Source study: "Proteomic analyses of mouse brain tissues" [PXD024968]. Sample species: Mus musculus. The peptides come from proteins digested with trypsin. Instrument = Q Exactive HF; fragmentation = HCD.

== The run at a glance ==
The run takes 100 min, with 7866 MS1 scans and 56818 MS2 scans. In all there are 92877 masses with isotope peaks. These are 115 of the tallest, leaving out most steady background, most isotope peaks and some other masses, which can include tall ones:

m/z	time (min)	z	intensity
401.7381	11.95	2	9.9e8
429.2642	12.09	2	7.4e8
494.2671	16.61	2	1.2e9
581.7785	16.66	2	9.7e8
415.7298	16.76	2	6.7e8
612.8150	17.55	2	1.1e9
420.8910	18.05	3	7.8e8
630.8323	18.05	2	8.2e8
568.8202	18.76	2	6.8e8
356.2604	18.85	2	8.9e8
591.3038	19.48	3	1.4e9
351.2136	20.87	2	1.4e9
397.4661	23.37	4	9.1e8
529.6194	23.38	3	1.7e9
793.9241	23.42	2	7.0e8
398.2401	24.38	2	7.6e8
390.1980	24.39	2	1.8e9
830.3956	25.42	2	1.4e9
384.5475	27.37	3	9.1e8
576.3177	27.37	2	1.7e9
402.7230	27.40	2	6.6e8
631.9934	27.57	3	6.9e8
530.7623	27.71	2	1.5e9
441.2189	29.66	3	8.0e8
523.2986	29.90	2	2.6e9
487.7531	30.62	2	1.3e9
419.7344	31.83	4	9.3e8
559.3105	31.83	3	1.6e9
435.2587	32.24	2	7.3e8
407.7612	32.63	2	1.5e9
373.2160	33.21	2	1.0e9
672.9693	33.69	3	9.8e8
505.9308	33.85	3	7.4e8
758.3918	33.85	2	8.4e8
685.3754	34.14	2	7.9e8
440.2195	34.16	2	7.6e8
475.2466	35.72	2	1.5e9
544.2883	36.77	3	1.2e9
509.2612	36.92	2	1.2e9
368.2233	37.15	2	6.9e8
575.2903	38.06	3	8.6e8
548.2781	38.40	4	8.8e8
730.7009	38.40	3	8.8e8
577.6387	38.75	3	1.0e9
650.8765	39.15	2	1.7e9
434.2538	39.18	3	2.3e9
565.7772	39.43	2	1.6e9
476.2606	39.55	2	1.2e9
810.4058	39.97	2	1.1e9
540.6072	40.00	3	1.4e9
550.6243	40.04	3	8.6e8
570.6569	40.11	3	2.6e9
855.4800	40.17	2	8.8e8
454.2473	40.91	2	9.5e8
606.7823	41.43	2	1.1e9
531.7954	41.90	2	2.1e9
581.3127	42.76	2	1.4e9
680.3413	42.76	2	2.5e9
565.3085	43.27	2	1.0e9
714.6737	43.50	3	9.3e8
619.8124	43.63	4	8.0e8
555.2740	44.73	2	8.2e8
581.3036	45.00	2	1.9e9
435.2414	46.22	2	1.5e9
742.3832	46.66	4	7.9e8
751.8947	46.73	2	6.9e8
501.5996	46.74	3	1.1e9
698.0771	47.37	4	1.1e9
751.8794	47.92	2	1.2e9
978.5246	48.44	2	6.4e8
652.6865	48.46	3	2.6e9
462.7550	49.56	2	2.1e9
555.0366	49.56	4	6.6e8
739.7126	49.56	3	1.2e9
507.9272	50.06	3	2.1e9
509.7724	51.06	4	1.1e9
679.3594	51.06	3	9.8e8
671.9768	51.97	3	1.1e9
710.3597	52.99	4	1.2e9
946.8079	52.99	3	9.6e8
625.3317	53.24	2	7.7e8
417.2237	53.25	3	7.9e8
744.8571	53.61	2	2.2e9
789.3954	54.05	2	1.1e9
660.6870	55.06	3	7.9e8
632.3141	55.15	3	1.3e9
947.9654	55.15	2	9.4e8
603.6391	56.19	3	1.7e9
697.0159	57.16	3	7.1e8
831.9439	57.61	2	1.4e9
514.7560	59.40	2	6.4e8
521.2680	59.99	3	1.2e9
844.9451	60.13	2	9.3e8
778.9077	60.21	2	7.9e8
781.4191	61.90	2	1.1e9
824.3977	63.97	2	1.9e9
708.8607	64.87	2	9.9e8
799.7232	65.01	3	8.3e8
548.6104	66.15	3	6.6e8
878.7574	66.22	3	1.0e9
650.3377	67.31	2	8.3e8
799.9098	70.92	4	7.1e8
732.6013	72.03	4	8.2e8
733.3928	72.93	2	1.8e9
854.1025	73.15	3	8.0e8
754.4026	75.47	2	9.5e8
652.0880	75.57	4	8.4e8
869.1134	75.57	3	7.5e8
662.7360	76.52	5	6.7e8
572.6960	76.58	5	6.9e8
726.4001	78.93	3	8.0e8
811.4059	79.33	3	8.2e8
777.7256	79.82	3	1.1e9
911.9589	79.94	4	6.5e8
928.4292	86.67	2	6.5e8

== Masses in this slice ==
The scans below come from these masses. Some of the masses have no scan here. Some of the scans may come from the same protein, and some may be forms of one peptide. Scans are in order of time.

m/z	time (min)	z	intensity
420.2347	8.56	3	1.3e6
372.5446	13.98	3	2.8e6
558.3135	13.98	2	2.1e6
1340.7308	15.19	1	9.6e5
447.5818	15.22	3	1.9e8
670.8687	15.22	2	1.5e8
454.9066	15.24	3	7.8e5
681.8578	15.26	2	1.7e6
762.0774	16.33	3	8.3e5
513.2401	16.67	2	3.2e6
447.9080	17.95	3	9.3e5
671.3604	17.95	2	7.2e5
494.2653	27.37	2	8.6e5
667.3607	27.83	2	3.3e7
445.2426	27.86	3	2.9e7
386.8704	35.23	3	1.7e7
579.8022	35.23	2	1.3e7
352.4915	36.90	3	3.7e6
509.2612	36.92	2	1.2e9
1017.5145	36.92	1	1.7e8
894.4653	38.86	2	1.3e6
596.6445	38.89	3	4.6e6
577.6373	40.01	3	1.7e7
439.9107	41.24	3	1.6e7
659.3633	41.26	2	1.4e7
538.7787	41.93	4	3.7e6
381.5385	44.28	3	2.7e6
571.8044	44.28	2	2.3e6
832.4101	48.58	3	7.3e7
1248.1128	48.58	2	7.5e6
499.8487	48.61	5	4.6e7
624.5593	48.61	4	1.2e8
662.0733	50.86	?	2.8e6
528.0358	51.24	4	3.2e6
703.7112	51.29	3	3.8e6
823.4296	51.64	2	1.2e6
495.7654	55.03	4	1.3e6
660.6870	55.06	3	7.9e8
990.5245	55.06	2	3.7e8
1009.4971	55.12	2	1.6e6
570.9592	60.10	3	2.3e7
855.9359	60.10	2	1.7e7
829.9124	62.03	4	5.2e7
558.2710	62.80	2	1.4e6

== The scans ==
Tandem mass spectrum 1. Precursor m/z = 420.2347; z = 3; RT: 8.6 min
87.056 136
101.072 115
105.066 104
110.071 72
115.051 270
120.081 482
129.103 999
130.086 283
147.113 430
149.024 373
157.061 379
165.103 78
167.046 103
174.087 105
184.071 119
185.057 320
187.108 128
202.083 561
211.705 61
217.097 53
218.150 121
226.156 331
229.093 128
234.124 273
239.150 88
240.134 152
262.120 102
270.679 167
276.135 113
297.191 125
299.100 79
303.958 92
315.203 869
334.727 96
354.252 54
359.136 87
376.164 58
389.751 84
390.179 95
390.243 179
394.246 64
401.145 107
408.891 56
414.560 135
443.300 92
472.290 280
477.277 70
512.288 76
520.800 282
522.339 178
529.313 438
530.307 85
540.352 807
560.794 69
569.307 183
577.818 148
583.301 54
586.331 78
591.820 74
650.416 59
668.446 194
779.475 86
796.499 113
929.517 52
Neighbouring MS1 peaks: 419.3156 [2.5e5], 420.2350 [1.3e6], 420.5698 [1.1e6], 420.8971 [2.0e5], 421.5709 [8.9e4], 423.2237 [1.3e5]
Peak annotations: 87.056 is imm. N | 101.072 is imm. Q | 120.081 is imm. F | 129.103 is y(1)-H2O | 130.086 is y(1)-NH3 | 147.113 is y(1) | 174.087 is a(2) | 184.071 is b(2)-H2O | 185.057 is b(2)-NH3 | 202.083 is b(2) | 218.150 is y(2) | 226.156 is int. KP | 229.093 is int. NN | 234.124 is int. NF-CO | 262.120 is int. NF | 270.679 is y(5)^2 | 276.135 is int. FQ | 297.191 is y(3)-H2O | 299.100 is b(3)-NH3 | 315.203 is y(3) | 334.727 is y(6)^2 | 354.252 is int. KPK | 376.164 is int. NNF | 390.179 is int. NFQ | 390.243 is y(7)-NH3^2 | 394.246 is int. PKPA | 414.560 is parent-NH3^3 | 443.300 is y(4) | 472.290 is y(8)^2 | 520.800 is y(9)-NH3^2 | 529.313 is y(9)^2 | 540.352 is y(5) | 577.818 is y(10)-NH3^2 | 586.331 is y(10)^2 | 668.446 is y(6) | 779.475 is y(7)-NH3 | 796.499 is y(7)
Candidate sequences:
1. SNNFQKPKPAK (very high, 99%)

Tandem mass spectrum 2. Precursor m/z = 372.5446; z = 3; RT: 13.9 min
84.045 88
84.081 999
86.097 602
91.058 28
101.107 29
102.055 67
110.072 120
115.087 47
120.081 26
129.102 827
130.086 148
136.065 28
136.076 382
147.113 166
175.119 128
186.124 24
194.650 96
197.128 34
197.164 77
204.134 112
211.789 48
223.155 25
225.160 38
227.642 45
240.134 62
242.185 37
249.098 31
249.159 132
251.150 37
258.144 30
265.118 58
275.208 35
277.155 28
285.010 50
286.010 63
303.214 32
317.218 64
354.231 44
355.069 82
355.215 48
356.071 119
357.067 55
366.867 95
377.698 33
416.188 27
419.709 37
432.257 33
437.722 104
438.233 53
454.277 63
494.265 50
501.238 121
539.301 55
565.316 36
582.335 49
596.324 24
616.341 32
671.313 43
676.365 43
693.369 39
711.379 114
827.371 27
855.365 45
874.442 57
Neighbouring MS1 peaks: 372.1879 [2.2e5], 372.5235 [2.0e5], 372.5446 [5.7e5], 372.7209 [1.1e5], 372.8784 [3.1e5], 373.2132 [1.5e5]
Peak annotations: 84.045 is imm. E-H2O | 84.081 is imm. K-NH3 | 86.097 is imm. L/I | 101.107 is a(1) | 102.055 is imm. E | 110.072 is imm. H | 129.102 is y(1)-H2O | 130.086 is y(1)-NH3 | 136.076 is imm. Y | 147.113 is y(1) | 186.124 is y(2)-H2O | 204.134 is y(2) | 225.160 is b(2)-NH3 | 227.642 is y(4)^2 | 242.185 is b(2) | 317.218 is y(3) | 366.867 is parent-NH3^3 | 437.722 is y(7)^2 | 454.277 is y(4) | 494.265 is y(8)^2 | 565.316 is y(5)-NH3 | 582.335 is y(5) | 693.369 is y(6)-H2O | 711.379 is y(6) | 874.442 is y(7)
Candidate sequences:
1. KLYEQHLGK (very high, 99%)

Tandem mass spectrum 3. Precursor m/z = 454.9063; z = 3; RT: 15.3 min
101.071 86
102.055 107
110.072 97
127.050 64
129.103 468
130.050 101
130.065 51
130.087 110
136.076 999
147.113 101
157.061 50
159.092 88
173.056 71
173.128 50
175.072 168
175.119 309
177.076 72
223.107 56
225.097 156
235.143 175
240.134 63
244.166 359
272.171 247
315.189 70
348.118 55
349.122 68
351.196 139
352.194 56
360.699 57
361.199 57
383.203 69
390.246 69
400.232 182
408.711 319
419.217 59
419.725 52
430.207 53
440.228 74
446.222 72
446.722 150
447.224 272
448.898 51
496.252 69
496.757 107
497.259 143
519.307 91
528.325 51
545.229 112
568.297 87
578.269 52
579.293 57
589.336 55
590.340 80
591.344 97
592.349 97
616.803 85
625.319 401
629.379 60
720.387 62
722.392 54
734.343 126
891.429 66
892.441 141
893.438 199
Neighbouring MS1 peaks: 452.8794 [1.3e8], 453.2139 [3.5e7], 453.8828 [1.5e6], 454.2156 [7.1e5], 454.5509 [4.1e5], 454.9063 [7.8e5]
Peak annotations: 101.071 is imm. Q | 175.119 is y(1) | 272.171 is y(2) | 315.189 is y(5)^2 | 383.203 is y(3)-NH3 | 400.232 is y(3) | 448.898 is parent-H2O^3 | 528.325 is y(4) | 568.297 is y(9)^2 | 616.803 is y(10)-NH3^2 | 625.319 is y(10)^2 | 629.379 is y(5) | 734.343 is b(6)
Candidate sequences:
1. INQQLDTKQPR, carrying a sodium ion in place of a proton (+21.982 Da) at an undetermined site (high, 90%)

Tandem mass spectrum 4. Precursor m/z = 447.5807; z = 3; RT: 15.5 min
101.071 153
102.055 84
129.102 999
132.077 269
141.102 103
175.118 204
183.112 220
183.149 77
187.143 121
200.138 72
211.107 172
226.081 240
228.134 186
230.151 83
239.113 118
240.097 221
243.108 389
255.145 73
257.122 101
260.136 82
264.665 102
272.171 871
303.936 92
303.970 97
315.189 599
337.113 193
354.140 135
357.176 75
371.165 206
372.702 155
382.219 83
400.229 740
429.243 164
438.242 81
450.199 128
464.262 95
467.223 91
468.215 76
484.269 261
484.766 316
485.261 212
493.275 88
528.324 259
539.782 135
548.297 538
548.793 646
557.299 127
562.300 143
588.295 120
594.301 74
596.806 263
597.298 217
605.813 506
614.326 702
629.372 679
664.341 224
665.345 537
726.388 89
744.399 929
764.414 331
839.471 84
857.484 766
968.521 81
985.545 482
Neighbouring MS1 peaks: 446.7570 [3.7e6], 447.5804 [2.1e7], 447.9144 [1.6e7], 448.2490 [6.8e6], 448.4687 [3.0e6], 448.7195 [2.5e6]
Against scan 3, the neutral mass is about 21.98 Da lighter. Recurring here: scan 3's y(1), y(2), y(3), y(4), y(5) and y(5)^2. Shifted by that mass, divided by the ion's charge: scan 3's y(9)^2 to 557.299, y(10)^2 to 614.326.
Peak annotations: 101.071 is imm. Q | 175.118 is y(1) | 200.138 is a(2) | 211.107 is b(2)-NH3 | 228.134 is b(2) | 230.151 is int. TK | 243.108 is int. NQ | 255.145 is y(2)-NH3 | 257.122 is int. QQ | 264.665 is y(4)^2 | 272.171 is y(2) | 315.189 is y(5)^2 | 357.176 is int. QLD | 371.165 is int. NQQ | 372.702 is y(6)^2 | 382.219 is y(3)-H2O | 400.229 is y(3) | 429.243 is y(7)^2 | 467.223 is b(4)-NH3 | 484.269 is y(8)-H2O^2 | 484.766 is y(8)-NH3^2 | 493.275 is y(8)^2 | 528.324 is y(4) | 548.297 is y(9)-H2O^2 | 548.793 is y(9)-NH3^2 | 557.299 is y(9)^2 | 605.813 is y(10)-NH3^2 | 614.326 is y(10)^2 | 629.372 is y(5) | 726.388 is y(6)-H2O | 744.399 is y(6) | 839.471 is y(7)-H2O | 857.484 is y(7) | 968.521 is y(8)-NH3 | 985.545 is y(8)
Candidate sequences:
1. INQQLDTKQPR (very high, 99%)

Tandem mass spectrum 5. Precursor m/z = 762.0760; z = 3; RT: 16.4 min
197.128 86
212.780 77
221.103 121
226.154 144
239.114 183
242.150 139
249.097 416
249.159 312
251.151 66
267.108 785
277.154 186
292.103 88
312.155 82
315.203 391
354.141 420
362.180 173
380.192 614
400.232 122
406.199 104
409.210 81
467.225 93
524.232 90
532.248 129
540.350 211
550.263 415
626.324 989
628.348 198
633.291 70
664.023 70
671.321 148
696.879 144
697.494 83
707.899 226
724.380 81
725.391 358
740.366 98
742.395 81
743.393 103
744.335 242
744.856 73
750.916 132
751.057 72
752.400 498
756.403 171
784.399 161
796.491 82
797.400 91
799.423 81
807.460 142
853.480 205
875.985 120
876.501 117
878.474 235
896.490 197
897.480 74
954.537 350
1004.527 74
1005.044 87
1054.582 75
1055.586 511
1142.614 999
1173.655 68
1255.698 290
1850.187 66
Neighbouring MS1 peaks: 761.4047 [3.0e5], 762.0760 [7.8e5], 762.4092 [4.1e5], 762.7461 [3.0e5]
Peak annotations: 249.159 is a(2) | 277.154 is b(2) | 315.203 is y(3) | 406.199 is b(3) | 540.350 is y(5) | 671.321 is b(5) | 724.380 is y(18)^3 | 742.395 is y(13)-NH3^2 | 744.856 is b(12)^2 | 750.916 is y(13)^2 | 756.403 is parent-NH3^3 | 784.399 is b(6) | 796.491 is y(7) | 807.460 is y(14)^2 | 875.985 is y(15)^2 | 1004.527 is y(17)^2 | 1142.614 is parent^2
Candidate sequences:
1. LYEQHLGK[Carbamidomethyl]SNNFQKPKPAK (very low, 30%)

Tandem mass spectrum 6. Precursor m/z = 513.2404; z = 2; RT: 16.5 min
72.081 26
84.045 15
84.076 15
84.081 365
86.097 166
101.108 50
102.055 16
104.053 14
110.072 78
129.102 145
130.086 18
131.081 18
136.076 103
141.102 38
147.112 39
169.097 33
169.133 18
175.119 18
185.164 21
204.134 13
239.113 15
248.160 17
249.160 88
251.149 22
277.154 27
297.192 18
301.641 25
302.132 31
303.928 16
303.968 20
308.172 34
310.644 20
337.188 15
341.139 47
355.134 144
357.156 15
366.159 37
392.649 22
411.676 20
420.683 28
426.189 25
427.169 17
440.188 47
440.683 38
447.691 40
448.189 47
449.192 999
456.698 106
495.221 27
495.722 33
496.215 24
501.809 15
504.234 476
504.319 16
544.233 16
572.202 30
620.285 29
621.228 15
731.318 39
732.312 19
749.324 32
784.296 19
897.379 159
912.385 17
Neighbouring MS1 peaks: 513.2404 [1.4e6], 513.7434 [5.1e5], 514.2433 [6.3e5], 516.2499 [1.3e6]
Peak annotations: none
Candidate sequences: no peptide assigned

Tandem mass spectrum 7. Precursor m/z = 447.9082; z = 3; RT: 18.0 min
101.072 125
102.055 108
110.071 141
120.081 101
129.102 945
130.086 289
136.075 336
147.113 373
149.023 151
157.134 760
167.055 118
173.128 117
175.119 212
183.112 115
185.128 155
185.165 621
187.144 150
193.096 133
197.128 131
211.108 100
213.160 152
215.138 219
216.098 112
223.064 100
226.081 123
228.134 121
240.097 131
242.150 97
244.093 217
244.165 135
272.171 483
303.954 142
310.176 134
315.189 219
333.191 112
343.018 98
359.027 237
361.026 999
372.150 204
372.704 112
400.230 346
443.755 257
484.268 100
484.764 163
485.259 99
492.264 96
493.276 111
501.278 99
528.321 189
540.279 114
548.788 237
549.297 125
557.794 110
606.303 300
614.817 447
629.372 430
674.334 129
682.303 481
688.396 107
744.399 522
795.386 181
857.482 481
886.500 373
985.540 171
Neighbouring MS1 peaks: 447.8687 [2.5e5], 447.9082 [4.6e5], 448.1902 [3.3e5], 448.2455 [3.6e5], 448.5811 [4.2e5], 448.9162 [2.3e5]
Relative to scan 4, this peptide measures about 0.98 Da heavier. Recurring here: that scan's y(4), y(5), y(5)^2, y(6), y(6)^2, y(7), y(8) and y(8)^2. Shifted by that mass, divided by the ion's charge: that scan's y(9)^2 to 557.794, y(10)^2 to 614.817.
Peak annotations: 101.072 is imm. Q | 175.119 is y(1) | 211.108 is b(2)-NH3 | 228.134 is b(2) | 272.171 is y(2) | 315.189 is y(5)^2 | 372.150 is int. NQ[Deamidated]Q | 372.704 is y(6)^2 | 400.230 is y(3) | 484.268 is y(8)-H2O^2 | 484.764 is y(8)-NH3^2 | 493.276 is y(8)^2 | 528.321 is y(4) | 548.788 is y(9)-H2O^2 | 557.794 is y(9)^2 | 606.303 is y(10)-NH3^2 | 614.817 is y(10)^2 | 629.372 is y(5) | 744.399 is y(6) | 857.482 is y(7) | 985.540 is y(8)
Candidate sequences:
1. INQ[Deamidated]QLDTKQPR (high, 95%)

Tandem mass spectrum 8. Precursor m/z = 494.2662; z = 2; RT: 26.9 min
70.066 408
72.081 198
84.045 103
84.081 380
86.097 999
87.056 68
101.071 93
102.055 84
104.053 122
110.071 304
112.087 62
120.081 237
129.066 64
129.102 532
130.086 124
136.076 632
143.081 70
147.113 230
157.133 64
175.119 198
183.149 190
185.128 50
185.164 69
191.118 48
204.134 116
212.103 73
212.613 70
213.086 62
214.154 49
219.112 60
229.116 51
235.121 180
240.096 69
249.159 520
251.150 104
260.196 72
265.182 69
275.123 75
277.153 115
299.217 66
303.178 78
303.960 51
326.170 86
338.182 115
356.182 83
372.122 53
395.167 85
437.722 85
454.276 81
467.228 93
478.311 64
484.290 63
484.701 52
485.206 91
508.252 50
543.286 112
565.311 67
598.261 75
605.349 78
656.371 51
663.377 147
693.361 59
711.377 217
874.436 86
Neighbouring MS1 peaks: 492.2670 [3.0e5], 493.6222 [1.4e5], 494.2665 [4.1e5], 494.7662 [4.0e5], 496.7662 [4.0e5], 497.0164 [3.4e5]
Against scan 2, this peptide measures about 128.09 Da lighter. Shared peaks include that scan's y(1), y(2), y(4), y(6), y(7) and y(7)^2.
Peak annotations: 84.045 is imm. E-H2O | 84.081 is imm. K-NH3 | 86.097 is imm. L/I | 101.071 is imm. Q | 102.055 is imm. E | 110.071 is imm. H | 129.102 is y(1)-H2O | 130.086 is y(1)-NH3 | 136.076 is imm. Y | 147.113 is y(1) | 204.134 is y(2) | 249.159 is a(2) | 277.153 is b(2) | 395.167 is int. EQH | 437.722 is y(7)^2 | 454.276 is y(4) | 508.252 is int. EQHL | 565.311 is y(5)-NH3 | 693.361 is y(6)-H2O | 711.377 is y(6) | 874.436 is y(7)
Candidate sequences:
1. LYEQHLGK (very high, 99%)

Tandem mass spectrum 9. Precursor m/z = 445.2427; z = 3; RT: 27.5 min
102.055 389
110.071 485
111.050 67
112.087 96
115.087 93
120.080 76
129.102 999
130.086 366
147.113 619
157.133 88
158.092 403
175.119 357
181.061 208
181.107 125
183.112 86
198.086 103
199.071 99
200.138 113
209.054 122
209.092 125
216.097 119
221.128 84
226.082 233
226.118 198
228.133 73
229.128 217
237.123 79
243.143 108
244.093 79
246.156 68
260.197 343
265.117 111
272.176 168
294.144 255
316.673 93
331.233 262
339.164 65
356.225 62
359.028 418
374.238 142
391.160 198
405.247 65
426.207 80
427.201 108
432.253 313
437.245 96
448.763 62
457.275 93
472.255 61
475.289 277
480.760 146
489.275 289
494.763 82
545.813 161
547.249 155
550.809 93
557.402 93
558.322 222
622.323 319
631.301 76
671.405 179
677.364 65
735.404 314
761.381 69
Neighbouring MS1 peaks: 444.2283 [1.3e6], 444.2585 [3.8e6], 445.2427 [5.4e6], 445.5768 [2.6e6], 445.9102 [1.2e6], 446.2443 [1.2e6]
Peak annotations: 102.055 is a(1) | 129.102 is y(1)-H2O | 130.086 is y(1)-NH3 | 147.113 is y(1) | 216.097 is a(2) | 226.082 is b(2)-H2O | 244.093 is b(2) | 260.197 is y(2) | 339.164 is b(3)-H2O | 374.238 is y(3) | 432.253 is y(7)^2 | 457.275 is y(4)-H2O | 475.289 is y(4) | 480.760 is y(8)-NH3^2 | 489.275 is y(8)^2 | 545.813 is y(9)^2 | 558.322 is y(5)-CH4SO | 622.323 is y(5) | 671.405 is y(6)-CH4SO | 735.404 is y(6)
Candidate sequences:
1. ENLNKLM[Oxidation]TNLK (very high, 99%)

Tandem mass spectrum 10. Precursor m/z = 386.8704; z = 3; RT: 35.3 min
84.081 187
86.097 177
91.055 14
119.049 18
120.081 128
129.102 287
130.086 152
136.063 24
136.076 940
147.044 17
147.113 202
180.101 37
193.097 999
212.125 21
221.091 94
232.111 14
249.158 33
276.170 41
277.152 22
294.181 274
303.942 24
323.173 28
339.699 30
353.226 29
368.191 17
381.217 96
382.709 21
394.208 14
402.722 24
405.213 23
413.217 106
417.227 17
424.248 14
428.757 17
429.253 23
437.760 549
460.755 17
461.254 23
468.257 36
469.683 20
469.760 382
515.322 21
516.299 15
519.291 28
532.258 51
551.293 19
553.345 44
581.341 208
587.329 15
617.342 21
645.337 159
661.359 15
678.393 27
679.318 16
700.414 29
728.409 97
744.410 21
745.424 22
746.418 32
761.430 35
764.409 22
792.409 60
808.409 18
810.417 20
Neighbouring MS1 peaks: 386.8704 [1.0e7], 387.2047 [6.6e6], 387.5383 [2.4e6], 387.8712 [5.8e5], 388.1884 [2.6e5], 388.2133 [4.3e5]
Peak annotations: 84.081 is imm. K-NH3 | 86.097 is imm. L/I | 120.081 is imm. F | 129.102 is y(1)-H2O | 130.086 is y(1)-NH3 | 136.076 is imm. Y | 147.113 is y(1) | 193.097 is a(2) | 221.091 is b(2) | 276.170 is y(2)-H2O | 277.152 is y(2)-NH3 | 294.181 is y(2) | 339.699 is y(5)^2 | 381.217 is y(6)-CH4SO^2 | 405.213 is y(3)-H2O | 413.217 is y(6)^2 | 417.227 is int. LM[Oxidation]R | 437.760 is y(7)-CH4SO^2 | 460.755 is y(7)-H2O^2 | 469.760 is y(7)^2 | 516.299 is int. LM[Oxidation]RV | 519.291 is y(8)-CH4SO^2 | 532.258 is int. M[Oxidation]RVE | 551.293 is y(8)^2 | 678.393 is y(5) | 761.430 is y(6)-CH4SO | 808.409 is y(6)-NH3
Candidate sequences:
1. GYLM[Oxidation]RVEFK (very high, 99%)

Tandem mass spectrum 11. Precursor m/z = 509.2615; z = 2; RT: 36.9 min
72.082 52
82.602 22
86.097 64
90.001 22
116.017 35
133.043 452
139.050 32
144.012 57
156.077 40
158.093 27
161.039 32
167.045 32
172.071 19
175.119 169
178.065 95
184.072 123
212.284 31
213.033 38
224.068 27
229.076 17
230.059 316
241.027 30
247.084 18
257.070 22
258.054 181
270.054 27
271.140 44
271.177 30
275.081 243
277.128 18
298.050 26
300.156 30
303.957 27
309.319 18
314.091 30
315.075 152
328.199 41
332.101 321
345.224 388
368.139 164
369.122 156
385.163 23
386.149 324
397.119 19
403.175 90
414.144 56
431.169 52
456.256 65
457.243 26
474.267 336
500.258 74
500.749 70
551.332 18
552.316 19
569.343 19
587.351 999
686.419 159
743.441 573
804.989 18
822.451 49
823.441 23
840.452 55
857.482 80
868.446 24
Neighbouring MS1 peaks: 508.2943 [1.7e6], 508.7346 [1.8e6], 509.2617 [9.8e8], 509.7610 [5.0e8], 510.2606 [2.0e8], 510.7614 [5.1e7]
Peak annotations: 72.082 is imm. V | 86.097 is imm. L/I | 133.043 is a(1) | 158.093 is y(1)-NH3 | 172.071 is int. NG | 175.119 is y(1) | 247.084 is a(2) | 257.070 is b(2)-H2O | 258.054 is b(2)-NH3 | 271.140 is int. NGV | 271.177 is y(2)-NH3 | 275.081 is b(2) | 300.156 is int. LEG | 314.091 is b(3)-H2O | 315.075 is b(3)-NH3 | 328.199 is y(3)-NH3 | 332.101 is b(3) | 345.224 is y(3) | 403.175 is a(4) | 414.144 is b(4)-NH3 | 431.169 is b(4) | 456.256 is y(4)-H2O | 457.243 is y(4)-NH3 | 474.267 is y(4) | 500.258 is parent-H2O^2 | 500.749 is parent-NH3^2 | 569.343 is y(5)-H2O | 587.351 is y(5) | 686.419 is y(6) | 743.441 is y(7) | 840.452 is y(8)-NH3 | 857.482 is y(8)
Candidate sequences:
1. C[Carbamidomethyl]NGVLEGIR (very high, 99%)

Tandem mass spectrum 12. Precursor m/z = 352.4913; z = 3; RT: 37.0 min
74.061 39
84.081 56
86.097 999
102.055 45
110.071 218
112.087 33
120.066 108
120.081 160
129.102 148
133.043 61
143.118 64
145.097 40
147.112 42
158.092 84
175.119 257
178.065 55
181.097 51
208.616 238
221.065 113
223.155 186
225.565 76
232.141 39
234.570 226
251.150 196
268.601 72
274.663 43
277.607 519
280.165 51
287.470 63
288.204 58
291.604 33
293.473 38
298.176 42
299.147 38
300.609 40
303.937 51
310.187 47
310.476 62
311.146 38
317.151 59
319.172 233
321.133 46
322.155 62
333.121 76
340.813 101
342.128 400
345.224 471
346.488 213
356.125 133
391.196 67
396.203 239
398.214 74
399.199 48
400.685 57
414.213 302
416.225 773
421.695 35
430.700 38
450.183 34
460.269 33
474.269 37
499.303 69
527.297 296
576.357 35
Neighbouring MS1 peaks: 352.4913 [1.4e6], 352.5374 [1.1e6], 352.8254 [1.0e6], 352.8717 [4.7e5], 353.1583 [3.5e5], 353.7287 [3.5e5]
Peak annotations: none
Candidate sequences: not identified

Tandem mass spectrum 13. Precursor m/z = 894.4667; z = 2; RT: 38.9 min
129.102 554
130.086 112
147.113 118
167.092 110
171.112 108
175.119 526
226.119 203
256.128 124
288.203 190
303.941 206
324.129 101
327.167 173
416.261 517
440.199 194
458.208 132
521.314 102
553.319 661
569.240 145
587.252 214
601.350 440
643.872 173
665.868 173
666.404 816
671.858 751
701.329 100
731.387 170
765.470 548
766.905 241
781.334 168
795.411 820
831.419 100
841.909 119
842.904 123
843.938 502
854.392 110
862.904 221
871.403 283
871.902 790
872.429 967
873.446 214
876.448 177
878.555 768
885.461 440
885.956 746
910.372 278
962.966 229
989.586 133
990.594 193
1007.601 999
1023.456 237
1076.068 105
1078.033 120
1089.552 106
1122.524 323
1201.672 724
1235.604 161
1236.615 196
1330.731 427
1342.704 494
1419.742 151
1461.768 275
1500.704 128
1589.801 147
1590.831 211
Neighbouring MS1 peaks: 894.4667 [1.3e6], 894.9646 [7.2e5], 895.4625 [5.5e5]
Peak annotations: 171.112 is a(2) | 175.119 is y(1) | 226.119 is int. PGA | 256.128 is b(3) | 288.203 is y(2) | 324.129 is int. EH[Carbamidomethyl] | 327.167 is b(4) | 416.261 is y(3) | 440.199 is b(5)-H2O | 458.208 is b(5) | 553.319 is y(4) | 569.240 is b(6)-H2O | 587.252 is b(6) | 601.350 is y(9)^2 | 665.868 is y(10)^2 | 666.404 is y(5) | 731.387 is y(11)^2 | 765.470 is y(6) | 766.905 is y(12)^2 | 781.334 is b(7) | 795.411 is y(13)^2 | 843.938 is y(14)^2 | 878.555 is y(7) | 885.461 is parent-H2O^2 | 885.956 is parent-NH3^2 | 910.372 is b(8) | 989.586 is y(8)-H2O | 1007.601 is y(8) | 1023.456 is b(9) | 1122.524 is b(10) | 1201.672 is y(9) | 1235.604 is b(11) | 1236.615 is b(11)+i | 1330.731 is y(10) | 1461.768 is y(11) | 1500.704 is b(13) | 1589.801 is y(13)
Candidate sequences:
1. TPGAMEH[Carbamidomethyl]ELVLHQLR (high, 90%)

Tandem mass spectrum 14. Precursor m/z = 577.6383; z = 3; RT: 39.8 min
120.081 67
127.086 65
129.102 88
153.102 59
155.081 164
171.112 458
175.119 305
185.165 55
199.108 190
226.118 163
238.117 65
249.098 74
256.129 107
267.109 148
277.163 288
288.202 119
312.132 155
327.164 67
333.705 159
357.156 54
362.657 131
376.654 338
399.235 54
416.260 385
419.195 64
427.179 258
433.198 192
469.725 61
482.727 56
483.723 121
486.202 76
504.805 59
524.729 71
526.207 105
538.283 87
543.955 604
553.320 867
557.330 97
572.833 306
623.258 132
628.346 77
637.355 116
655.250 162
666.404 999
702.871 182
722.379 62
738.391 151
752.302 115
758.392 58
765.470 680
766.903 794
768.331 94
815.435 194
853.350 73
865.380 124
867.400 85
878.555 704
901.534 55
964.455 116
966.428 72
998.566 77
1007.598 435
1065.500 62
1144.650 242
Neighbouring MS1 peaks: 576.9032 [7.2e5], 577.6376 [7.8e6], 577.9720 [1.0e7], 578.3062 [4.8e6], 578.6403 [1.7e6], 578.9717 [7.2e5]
Relative to scan 13, the neutral mass is about 57.03 Da lighter. Shared peaks include scan 13's y(1), y(2), y(3), y(4), y(5), y(6), y(7) and y(8). Moved by the same mass, divided by the ion's charge: scan 13's b(8) to 853.350, b(9) to 966.428, b(10) to 1065.500, y(9) to 1144.650, y(9)^2 to 572.833.
Peak annotations: 127.086 is int. PG-CO | 155.081 is int. PG | 171.112 is a(2) | 175.119 is y(1) | 199.108 is b(2) | 226.118 is int. PGA | 238.117 is b(3)-H2O | 249.098 is int. EH-H2O | 256.129 is b(3) | 267.109 is int. EH | 277.163 is y(4)^2 | 288.202 is y(2) | 327.164 is b(4) | 333.705 is y(5)^2 | 357.156 is int. PGAM | 362.657 is b(7)^2 | 399.235 is y(3)-NH3 | 416.260 is y(3) | 427.179 is b(8)^2 | 483.723 is b(9)^2 | 486.202 is int. PGAME | 543.955 is y(14)^3 | 553.320 is y(4) | 572.833 is y(9)^2 | 623.258 is int. PGAMEH | 628.346 is y(10)-H2O^2 | 637.355 is y(10)^2 | 666.404 is y(5) | 702.871 is y(11)^2 | 738.391 is y(12)^2 | 758.392 is y(13)-NH3^2 | 765.470 is y(6) | 766.903 is y(13)^2 | 815.435 is y(14)^2 | 853.350 is b(8) | 878.555 is y(7) | 966.428 is b(9) | 1007.598 is y(8) | 1065.500 is b(10) | 1144.650 is y(9)
Candidate sequences:
1. TPGAMEHELVLHQLR (very high, 99%)

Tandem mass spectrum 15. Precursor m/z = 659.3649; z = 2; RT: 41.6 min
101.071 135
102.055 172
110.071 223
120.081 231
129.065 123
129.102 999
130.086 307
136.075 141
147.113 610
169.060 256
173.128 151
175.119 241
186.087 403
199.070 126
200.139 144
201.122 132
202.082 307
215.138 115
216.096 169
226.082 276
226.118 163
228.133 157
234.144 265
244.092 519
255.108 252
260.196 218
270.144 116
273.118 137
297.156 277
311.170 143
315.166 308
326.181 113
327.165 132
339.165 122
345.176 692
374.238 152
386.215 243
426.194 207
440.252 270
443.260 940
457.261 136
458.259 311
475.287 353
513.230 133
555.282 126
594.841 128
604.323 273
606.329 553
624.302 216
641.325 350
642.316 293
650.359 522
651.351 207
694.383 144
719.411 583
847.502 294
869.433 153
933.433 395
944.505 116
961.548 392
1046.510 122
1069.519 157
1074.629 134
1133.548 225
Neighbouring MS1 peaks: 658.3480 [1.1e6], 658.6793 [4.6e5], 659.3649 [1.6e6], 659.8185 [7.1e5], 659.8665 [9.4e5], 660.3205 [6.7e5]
Against scan 9, this peptide measures about 15.99 Da lighter. Recurring here: that scan's b(2), y(1), y(2), y(3) and y(4). Shifted by that mass: that scan's y(5) to 606.329, y(6) to 719.411.
Peak annotations: 102.055 is a(1) | 129.102 is y(1)-H2O | 130.086 is y(1)-NH3 | 147.113 is y(1) | 216.096 is a(2) | 226.082 is b(2)-H2O | 244.092 is b(2) | 260.196 is y(2) | 339.165 is b(3)-H2O | 374.238 is y(3) | 458.259 is y(4)-NH3 | 475.287 is y(4) | 594.841 is y(10)^2 | 606.329 is y(5) | 650.359 is parent-H2O^2 | 694.383 is b(6)-H2O | 719.411 is y(6) | 847.502 is y(7) | 961.548 is y(8) | 1074.629 is y(9)
Candidate sequences:
1. ENLNKLMTNLK (very high, 99%)

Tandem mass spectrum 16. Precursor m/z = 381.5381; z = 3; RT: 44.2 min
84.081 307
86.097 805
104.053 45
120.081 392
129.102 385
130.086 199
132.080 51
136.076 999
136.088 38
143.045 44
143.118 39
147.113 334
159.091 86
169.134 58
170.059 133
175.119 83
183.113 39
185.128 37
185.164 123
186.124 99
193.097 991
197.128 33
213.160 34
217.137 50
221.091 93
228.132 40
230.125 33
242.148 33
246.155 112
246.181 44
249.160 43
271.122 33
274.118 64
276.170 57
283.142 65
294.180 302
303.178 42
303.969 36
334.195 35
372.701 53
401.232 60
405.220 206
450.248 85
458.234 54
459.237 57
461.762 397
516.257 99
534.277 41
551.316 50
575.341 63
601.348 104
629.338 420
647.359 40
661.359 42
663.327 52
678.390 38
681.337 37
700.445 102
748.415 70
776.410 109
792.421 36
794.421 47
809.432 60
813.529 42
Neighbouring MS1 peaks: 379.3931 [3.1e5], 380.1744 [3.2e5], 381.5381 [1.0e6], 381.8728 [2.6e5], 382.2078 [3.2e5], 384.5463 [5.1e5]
Against scan 10, this peptide measures about 16.00 Da lighter. Recurring here: that scan's b(2), y(1), y(2) and y(5). Shifted by that mass, divided by the ion's charge: scan 10's y(6)^2 to 405.220, y(7)^2 to 461.762.
Peak annotations: 84.081 is imm. K-NH3 | 86.097 is imm. L/I | 104.053 is imm. M | 120.081 is imm. F | 129.102 is y(1)-H2O | 130.086 is y(1)-NH3 | 136.076 is imm. Y | 147.113 is y(1) | 193.097 is a(2) | 221.091 is b(2) | 276.170 is y(2)-H2O | 294.180 is y(2) | 401.232 is int. LMR | 405.220 is y(6)^2 | 461.762 is y(7)^2 | 516.257 is int. MRVE | 661.359 is y(5)-NH3 | 678.390 is y(5) | 809.432 is y(6)
Candidate sequences:
1. GYLMRVEFK (very high, 99%)

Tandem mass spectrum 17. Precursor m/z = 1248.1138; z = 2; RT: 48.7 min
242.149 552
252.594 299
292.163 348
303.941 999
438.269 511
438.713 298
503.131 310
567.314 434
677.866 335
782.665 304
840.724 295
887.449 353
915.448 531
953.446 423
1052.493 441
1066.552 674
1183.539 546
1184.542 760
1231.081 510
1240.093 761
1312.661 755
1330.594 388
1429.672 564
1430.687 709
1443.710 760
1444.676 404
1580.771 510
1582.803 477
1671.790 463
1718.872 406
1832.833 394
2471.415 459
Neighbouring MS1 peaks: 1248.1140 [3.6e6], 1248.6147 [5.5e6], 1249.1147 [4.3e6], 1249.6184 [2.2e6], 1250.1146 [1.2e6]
Peak annotations: 242.149 is b(2) | 292.163 is int. YK | 438.269 is y(3) | 567.314 is y(4) | 887.449 is a(7) | 915.448 is b(7) | 953.446 is y(7) | 1052.493 is b(8) | 1066.552 is y(8) | 1183.539 is b(9) | 1184.542 is b(9)+i | 1312.661 is y(10) | 1330.594 is b(10) | 1429.672 is b(11) | 1430.687 is b(11)+i | 1443.710 is y(11) | 1580.771 is y(12) | 1671.790 is b(13)
Candidate sequences:
1. LQQFFNHHMFVLEQEEYKK (very high, 99%)

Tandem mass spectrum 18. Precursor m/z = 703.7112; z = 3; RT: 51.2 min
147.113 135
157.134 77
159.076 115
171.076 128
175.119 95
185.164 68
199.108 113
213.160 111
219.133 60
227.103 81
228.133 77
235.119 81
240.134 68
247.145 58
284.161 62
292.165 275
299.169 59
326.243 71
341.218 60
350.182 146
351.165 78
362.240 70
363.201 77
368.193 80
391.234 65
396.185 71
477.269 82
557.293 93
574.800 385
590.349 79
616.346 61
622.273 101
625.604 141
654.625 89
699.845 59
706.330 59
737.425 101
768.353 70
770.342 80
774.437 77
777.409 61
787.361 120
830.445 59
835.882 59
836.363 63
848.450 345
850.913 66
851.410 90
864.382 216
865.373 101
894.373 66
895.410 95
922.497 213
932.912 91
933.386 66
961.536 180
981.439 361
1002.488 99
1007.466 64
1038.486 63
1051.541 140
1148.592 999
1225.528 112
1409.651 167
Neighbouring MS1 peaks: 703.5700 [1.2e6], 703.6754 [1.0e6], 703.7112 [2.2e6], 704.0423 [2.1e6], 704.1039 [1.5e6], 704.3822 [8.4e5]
Peak annotations: 147.113 is y(1) | 159.076 is int. AS | 185.164 is int. VL-CO | 199.108 is int. PE-CO | 213.160 is int. VL | 227.103 is int. PE | 292.165 is b(2) | 362.240 is y(3) | 391.234 is b(3) | 477.269 is y(4) | 574.800 is y(10)^2 | 590.349 is y(5) | 737.425 is y(6) | 777.409 is b(7) | 830.445 is b(8)-H2O | 848.450 is b(8) | 922.497 is y(8) | 961.536 is b(9) | 1051.541 is y(9) | 1148.592 is y(10)
Candidate sequences:
1. YKVLN[Deamidated]ASAIPEGQFIDSKK (high, 95%)

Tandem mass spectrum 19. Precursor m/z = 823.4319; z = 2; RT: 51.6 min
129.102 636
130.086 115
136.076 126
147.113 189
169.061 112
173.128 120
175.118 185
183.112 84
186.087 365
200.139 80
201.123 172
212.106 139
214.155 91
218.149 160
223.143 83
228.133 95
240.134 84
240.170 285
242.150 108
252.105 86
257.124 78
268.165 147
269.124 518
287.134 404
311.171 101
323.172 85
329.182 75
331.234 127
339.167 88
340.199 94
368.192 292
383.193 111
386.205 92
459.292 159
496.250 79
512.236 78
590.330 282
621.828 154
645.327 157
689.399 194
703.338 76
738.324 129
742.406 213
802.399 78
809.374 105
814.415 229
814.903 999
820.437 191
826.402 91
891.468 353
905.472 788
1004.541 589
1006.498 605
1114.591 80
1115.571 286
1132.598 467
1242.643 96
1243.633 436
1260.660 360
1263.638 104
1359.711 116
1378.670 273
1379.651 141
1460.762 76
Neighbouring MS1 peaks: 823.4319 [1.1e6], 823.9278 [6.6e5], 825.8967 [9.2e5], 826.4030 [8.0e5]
Peak annotations: 129.102 is y(1)-H2O | 130.086 is y(1)-NH3 | 136.076 is imm. Y | 147.113 is y(1) | 169.061 is b(2)-NH3 | 186.087 is b(2) | 200.139 is y(2)-H2O | 201.123 is y(2)-NH3 | 218.149 is y(2) | 228.133 is int. VQ | 242.150 is int. GAL | 257.124 is int. QQ | 269.124 is b(3)-H2O | 287.134 is b(3) | 311.171 is int. QTV-H2O | 329.182 is int. QTV | 331.234 is y(3) | 368.192 is b(4)-H2O | 386.205 is b(4) | 459.292 is y(5) | 496.250 is b(5)-H2O | 621.828 is y(12)-H2O^2 | 742.406 is y(8) | 905.472 is y(9) | 1004.541 is y(10) | 1114.591 is y(11)-H2O | 1115.571 is y(11)-NH3 | 1132.598 is y(11) | 1242.643 is y(12)-H2O | 1243.633 is y(12)-NH3 | 1260.660 is y(12) | 1359.711 is y(13) | 1460.762 is y(14)
Candidate sequences:
1. GQTVQQVYN[Ammonia-loss]SVGALAK (moderate, 70%)

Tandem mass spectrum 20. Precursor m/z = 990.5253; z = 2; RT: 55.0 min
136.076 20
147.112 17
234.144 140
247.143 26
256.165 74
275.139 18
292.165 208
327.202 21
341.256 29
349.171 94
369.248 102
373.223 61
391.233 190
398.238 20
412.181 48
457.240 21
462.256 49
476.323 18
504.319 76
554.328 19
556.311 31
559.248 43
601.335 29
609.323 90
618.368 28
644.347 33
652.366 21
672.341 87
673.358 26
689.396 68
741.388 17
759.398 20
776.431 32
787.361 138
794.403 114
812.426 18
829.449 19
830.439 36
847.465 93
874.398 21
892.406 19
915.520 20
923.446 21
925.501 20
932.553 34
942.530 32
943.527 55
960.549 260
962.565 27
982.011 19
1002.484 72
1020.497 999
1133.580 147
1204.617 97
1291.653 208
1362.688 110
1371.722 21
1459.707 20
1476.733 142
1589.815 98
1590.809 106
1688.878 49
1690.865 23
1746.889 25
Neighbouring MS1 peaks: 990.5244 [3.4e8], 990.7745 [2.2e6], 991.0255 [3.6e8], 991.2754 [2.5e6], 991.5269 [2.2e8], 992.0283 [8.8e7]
Compared with scan 18, the neutral mass is about 129.08 Da lighter. Recurring here: scan 18's b(2), b(3) and y(1).
Peak annotations: 136.076 is imm. Y | 147.112 is y(1) | 234.144 is y(2) | 275.139 is b(2)-NH3 | 292.165 is b(2) | 327.202 is int. VLN | 341.256 is int. KVL | 349.171 is y(3) | 373.223 is b(3)-H2O | 391.233 is b(3) | 398.238 is int. VLNA | 412.181 is int. PEGQ | 462.256 is y(4) | 476.323 is a(4) | 504.319 is b(4) | 559.248 is int. PEGQF | 601.335 is b(5)-NH3 | 609.323 is y(5) | 689.396 is b(6) | 759.398 is b(7)-NH3 | 776.431 is b(7) | 794.403 is y(7) | 829.449 is b(8)-H2O | 830.439 is b(8)-NH3 | 847.465 is b(8) | 923.446 is y(8) | 932.553 is a(9) | 943.527 is b(9)-NH3 | 960.549 is b(9) | 982.011 is parent-NH3^2 | 1002.484 is y(9)-H2O | 1020.497 is y(9) | 1133.580 is y(10) | 1204.617 is y(11) | 1291.653 is y(12) | 1362.688 is y(13) | 1371.722 is b(13) | 1459.707 is y(14)-NH3 | 1476.733 is y(14) | 1589.815 is y(15) | 1590.809 is y(15)+i | 1688.878 is y(16) | 1746.889 is b(16)
Candidate sequences:
1. YKVLNASAIPEGQFIDSK (very high, 99%)

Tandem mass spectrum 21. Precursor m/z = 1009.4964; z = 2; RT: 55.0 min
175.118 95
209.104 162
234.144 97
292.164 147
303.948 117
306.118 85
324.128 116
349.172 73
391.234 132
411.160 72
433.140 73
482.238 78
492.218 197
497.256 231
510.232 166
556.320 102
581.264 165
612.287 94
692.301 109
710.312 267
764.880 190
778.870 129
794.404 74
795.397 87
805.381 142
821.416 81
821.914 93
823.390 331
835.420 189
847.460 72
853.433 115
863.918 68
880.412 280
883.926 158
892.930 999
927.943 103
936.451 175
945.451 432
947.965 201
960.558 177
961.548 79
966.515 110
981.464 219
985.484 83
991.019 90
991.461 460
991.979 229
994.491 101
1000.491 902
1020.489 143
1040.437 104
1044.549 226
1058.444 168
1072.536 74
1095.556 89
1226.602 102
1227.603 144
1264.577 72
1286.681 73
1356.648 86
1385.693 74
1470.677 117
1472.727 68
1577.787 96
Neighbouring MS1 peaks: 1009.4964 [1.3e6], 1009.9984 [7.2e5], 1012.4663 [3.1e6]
Relative to scan 20, the neutral mass is about 37.94 Da heavier. Recurring here: scan 20's b(2), b(3), b(8), b(9), y(2), y(3) and y(7). Shifted by that mass: scan 20's y(9) to 1058.444.
Peak annotations: 234.144 is y(2) | 292.164 is b(2) | 349.172 is y(3) | 391.234 is b(3) | 692.301 is y(13)-NH3^2 | 778.870 is b(14)^2 | 794.404 is y(7) | 805.381 is y(15)-H2O^2 | 835.420 is b(15)^2 | 847.460 is b(8) | 863.918 is y(16)^2 | 883.926 is b(16)-H2O^2 | 892.930 is b(16)^2 | 927.943 is b(17)-NH3^2 | 936.451 is b(17)^2 | 960.558 is b(9) | 1000.491 is parent-H2O^2 | 1040.437 is y(9)-H2O | 1058.444 is y(9) | 1264.577 is b(12)-NH3
Candidate sequences:
1. YKVLNASAIPEGQFIDSK with a calcium ion in place of two protons (+37.947 Da) (unlocalised) (high, 90%)

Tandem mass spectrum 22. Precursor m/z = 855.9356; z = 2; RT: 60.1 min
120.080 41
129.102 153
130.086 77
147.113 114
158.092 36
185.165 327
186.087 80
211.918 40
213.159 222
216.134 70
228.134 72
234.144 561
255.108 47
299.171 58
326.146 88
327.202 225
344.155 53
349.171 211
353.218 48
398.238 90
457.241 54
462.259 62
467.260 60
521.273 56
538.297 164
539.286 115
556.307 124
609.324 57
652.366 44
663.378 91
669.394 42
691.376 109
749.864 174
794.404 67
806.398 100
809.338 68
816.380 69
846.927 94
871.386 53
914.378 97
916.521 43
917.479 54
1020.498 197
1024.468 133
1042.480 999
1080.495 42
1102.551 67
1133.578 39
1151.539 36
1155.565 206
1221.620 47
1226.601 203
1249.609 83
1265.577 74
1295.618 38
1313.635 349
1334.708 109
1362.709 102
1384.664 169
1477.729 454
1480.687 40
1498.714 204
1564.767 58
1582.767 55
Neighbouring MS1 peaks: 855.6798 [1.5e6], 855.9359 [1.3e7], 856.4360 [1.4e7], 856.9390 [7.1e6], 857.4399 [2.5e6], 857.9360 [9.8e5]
Relative to scan 20, the neutral mass is about 269.18 Da lighter. Shared peaks include that scan's y(1), y(2), y(3), y(4), y(5) and y(7). Moved by the same mass: scan 20's b(13) to 1102.551 (b(11) here), b(16) to 1477.729 (b(14) here).
Peak annotations: 120.080 is imm. F | 129.102 is y(1)-H2O | 130.086 is y(1)-NH3 | 147.113 is y(1) | 158.092 is int. NA-CO | 185.165 is a(2) | 186.087 is int. NA | 213.159 is b(2) | 216.134 is y(2)-H2O | 228.134 is int. LN | 234.144 is y(2) | 299.171 is int. LNA | 327.202 is b(3) | 344.155 is int. NASA | 349.171 is y(3) | 398.238 is b(4) | 462.259 is y(4) | 467.260 is b(5)-H2O | 538.297 is b(6)-H2O | 539.286 is b(6)-NH3 | 556.307 is b(6) | 609.324 is y(5) | 652.366 is b(7)-NH3 | 669.394 is b(7) | 749.864 is y(14)^2 | 794.404 is y(7) | 806.398 is y(15)^2 | 846.927 is parent-H2O^2 | 917.479 is b(9) | 1024.468 is y(9)-H2O | 1042.480 is y(9) | 1102.551 is b(11) | 1155.565 is y(10) | 1221.620 is a(12) | 1226.601 is y(11) | 1249.609 is b(12) | 1295.618 is y(12)-H2O | 1313.635 is y(12) | 1334.708 is a(13) | 1362.709 is b(13) | 1384.664 is y(13) | 1477.729 is b(14) | 1498.714 is y(14) | 1564.767 is b(15)
Candidate sequences:
1. VLNASAIPEGQFIDSK with a sodium ion in place of a proton (+21.982 Da); the site is not settled (high, 90%)

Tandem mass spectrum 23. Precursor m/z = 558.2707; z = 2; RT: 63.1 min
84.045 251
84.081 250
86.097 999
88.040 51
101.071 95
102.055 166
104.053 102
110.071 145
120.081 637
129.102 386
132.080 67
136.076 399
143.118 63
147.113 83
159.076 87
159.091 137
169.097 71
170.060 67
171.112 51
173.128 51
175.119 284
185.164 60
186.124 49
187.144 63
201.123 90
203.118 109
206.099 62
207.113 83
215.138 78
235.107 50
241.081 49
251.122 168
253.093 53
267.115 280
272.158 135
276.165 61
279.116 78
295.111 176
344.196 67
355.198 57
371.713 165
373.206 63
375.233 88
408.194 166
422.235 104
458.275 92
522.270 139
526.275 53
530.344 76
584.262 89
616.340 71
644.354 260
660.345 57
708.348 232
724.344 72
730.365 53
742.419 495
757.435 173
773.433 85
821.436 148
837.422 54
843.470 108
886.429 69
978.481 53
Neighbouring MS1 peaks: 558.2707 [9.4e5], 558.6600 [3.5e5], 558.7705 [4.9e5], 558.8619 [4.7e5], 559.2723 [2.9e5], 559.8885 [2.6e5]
Peak annotations: 86.097 is imm. L/I | 104.053 is imm. M | 120.081 is imm. F | 159.091 is imm. W | 175.119 is y(1) | 267.115 is a(2) | 276.165 is y(2) | 295.111 is b(2) | 344.196 is b(3)-CH4SO | 375.233 is y(3) | 408.194 is b(3) | 522.270 is y(4) | 526.275 is parent-CH4SO^2 | 644.354 is y(5)-CH4SO | 708.348 is y(5) | 757.435 is y(6)-CH4SO | 821.436 is y(6)
Candidate sequences:
1. M[Oxidation]FLWM[Oxidation]VTR (very high, 99%)

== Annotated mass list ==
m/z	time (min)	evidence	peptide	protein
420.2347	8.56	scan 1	SNNFQKPKPAK	Myh4 (or a close relative)
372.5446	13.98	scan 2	KLYEQHLGK	Myh4 (or a close relative)
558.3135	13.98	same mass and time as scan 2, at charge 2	KLYEQHLGK	Myh4 (or a close relative)
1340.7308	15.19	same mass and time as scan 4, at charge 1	INQQLDTKQPR	Myh4 (or a close relative)
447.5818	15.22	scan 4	INQQLDTKQPR	Myh4 (or a close relative)
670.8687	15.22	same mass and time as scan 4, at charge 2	INQQLDTKQPR	Myh4 (or a close relative)
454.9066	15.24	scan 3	INQQLDTKQPR + a sodium ion in place of a proton (+21.982 Da) (site open)	Myh4 (or a close relative)
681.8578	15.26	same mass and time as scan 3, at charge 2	INQQLDTKQPR with a sodium ion in place of a proton (+21.982 Da) (unlocalised)	Myh4 (or a close relative)
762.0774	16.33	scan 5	LYEQHLGK[Carbamidomethyl]SNNFQKPKPAK (only a guess)	Myh4 (or a close relative), if the peptide is right
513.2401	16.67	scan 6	unknown	-
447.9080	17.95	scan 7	INQ[Deamidated]QLDTKQPR	Myh4 (or a close relative)
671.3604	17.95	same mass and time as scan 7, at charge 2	INQ[Deamidated]QLDTKQPR	Myh4 (or a close relative)
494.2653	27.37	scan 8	LYEQHLGK	Myh4 (or a close relative)
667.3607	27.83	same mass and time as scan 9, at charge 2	ENLNKLM[Oxidation]TNLK	Myh4 (or a close relative)
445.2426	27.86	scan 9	ENLNKLM[Oxidation]TNLK	Myh4 (or a close relative)
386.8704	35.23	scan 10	GYLM[Oxidation]RVEFK	Myh4
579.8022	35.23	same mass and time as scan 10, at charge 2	GYLM[Oxidation]RVEFK	Myh4
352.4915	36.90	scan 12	unknown	-
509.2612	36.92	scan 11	C[Carbamidomethyl]NGVLEGIR	Myh4 (or a close relative)
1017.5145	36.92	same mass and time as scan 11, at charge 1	C[Carbamidomethyl]NGVLEGIR	Myh4 (or a close relative)
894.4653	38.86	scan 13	TPGAMEH[Carbamidomethyl]ELVLHQLR	Myh4 (or a close relative)
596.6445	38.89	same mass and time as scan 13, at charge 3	TPGAMEH[Carbamidomethyl]ELVLHQLR	Myh4 (or a close relative)
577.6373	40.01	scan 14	TPGAMEHELVLHQLR	Myh4 (or a close relative)
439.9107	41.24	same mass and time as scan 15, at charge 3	ENLNKLMTNLK	Myh4 (or a close relative)
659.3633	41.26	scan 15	ENLNKLMTNLK	Myh4 (or a close relative)
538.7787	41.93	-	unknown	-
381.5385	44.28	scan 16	GYLMRVEFK	Myh4
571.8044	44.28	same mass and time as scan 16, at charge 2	GYLMRVEFK	Myh4
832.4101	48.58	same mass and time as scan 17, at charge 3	LQQFFNHHMFVLEQEEYKK	Myh4 (or a close relative)
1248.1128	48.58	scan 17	LQQFFNHHMFVLEQEEYKK	Myh4 (or a close relative)
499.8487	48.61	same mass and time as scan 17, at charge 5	LQQFFNHHMFVLEQEEYKK	Myh4 (or a close relative)
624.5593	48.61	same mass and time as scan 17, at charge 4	LQQFFNHHMFVLEQEEYKK	Myh4 (or a close relative)
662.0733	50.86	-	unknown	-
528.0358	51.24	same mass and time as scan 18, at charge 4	YKVLN[Deamidated]ASAIPEGQFIDSKK	Myh4 (or a close relative)
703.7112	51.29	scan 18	YKVLN[Deamidated]ASAIPEGQFIDSKK	Myh4 (or a close relative)
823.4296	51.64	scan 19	GQTVQQVYN[Ammonia-loss]SVGALAK (uncertain)	Myh4 (or a close relative), if the peptide is right
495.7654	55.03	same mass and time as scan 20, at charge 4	YKVLNASAIPEGQFIDSK	Myh4 (or a close relative)
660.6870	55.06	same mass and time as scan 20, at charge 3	YKVLNASAIPEGQFIDSK	Myh4 (or a close relative)
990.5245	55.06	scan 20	YKVLNASAIPEGQFIDSK	Myh4 (or a close relative)
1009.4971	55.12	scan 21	YKVLNASAIPEGQFIDSK, carrying a calcium ion in place of two protons (+37.947 Da) at an undetermined site	Myh4 (or a close relative)
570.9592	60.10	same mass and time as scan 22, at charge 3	VLNASAIPEGQFIDSK with a sodium ion in place of a proton (+21.982 Da) (unlocalised)	Myh4 (or a close relative)
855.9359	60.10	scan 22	VLNASAIPEGQFIDSK and a sodium ion in place of a proton (+21.982 Da), position not fixed by the fragments	Myh4 (or a close relative)
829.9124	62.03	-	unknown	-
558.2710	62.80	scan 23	M[Oxidation]FLWM[Oxidation]VTR	Myh4 (or a close relative)

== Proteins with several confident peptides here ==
- Scans 1, 2, 3, 4, 7, 8, 9, 10, 11, 13, 14, 15, 16, 17, 18, 20, 21, 22 and 23: 13 peptides of Myosin-4 (Myh4, Q5SX39). These scans cover residues 438-456, 488-506, 554-573, 657-667, 684-707, 726-744 and 798-806 of its 1939 residues. 12 of the peptides could also come from a close relative. Scans 5 and 19 may belong here too.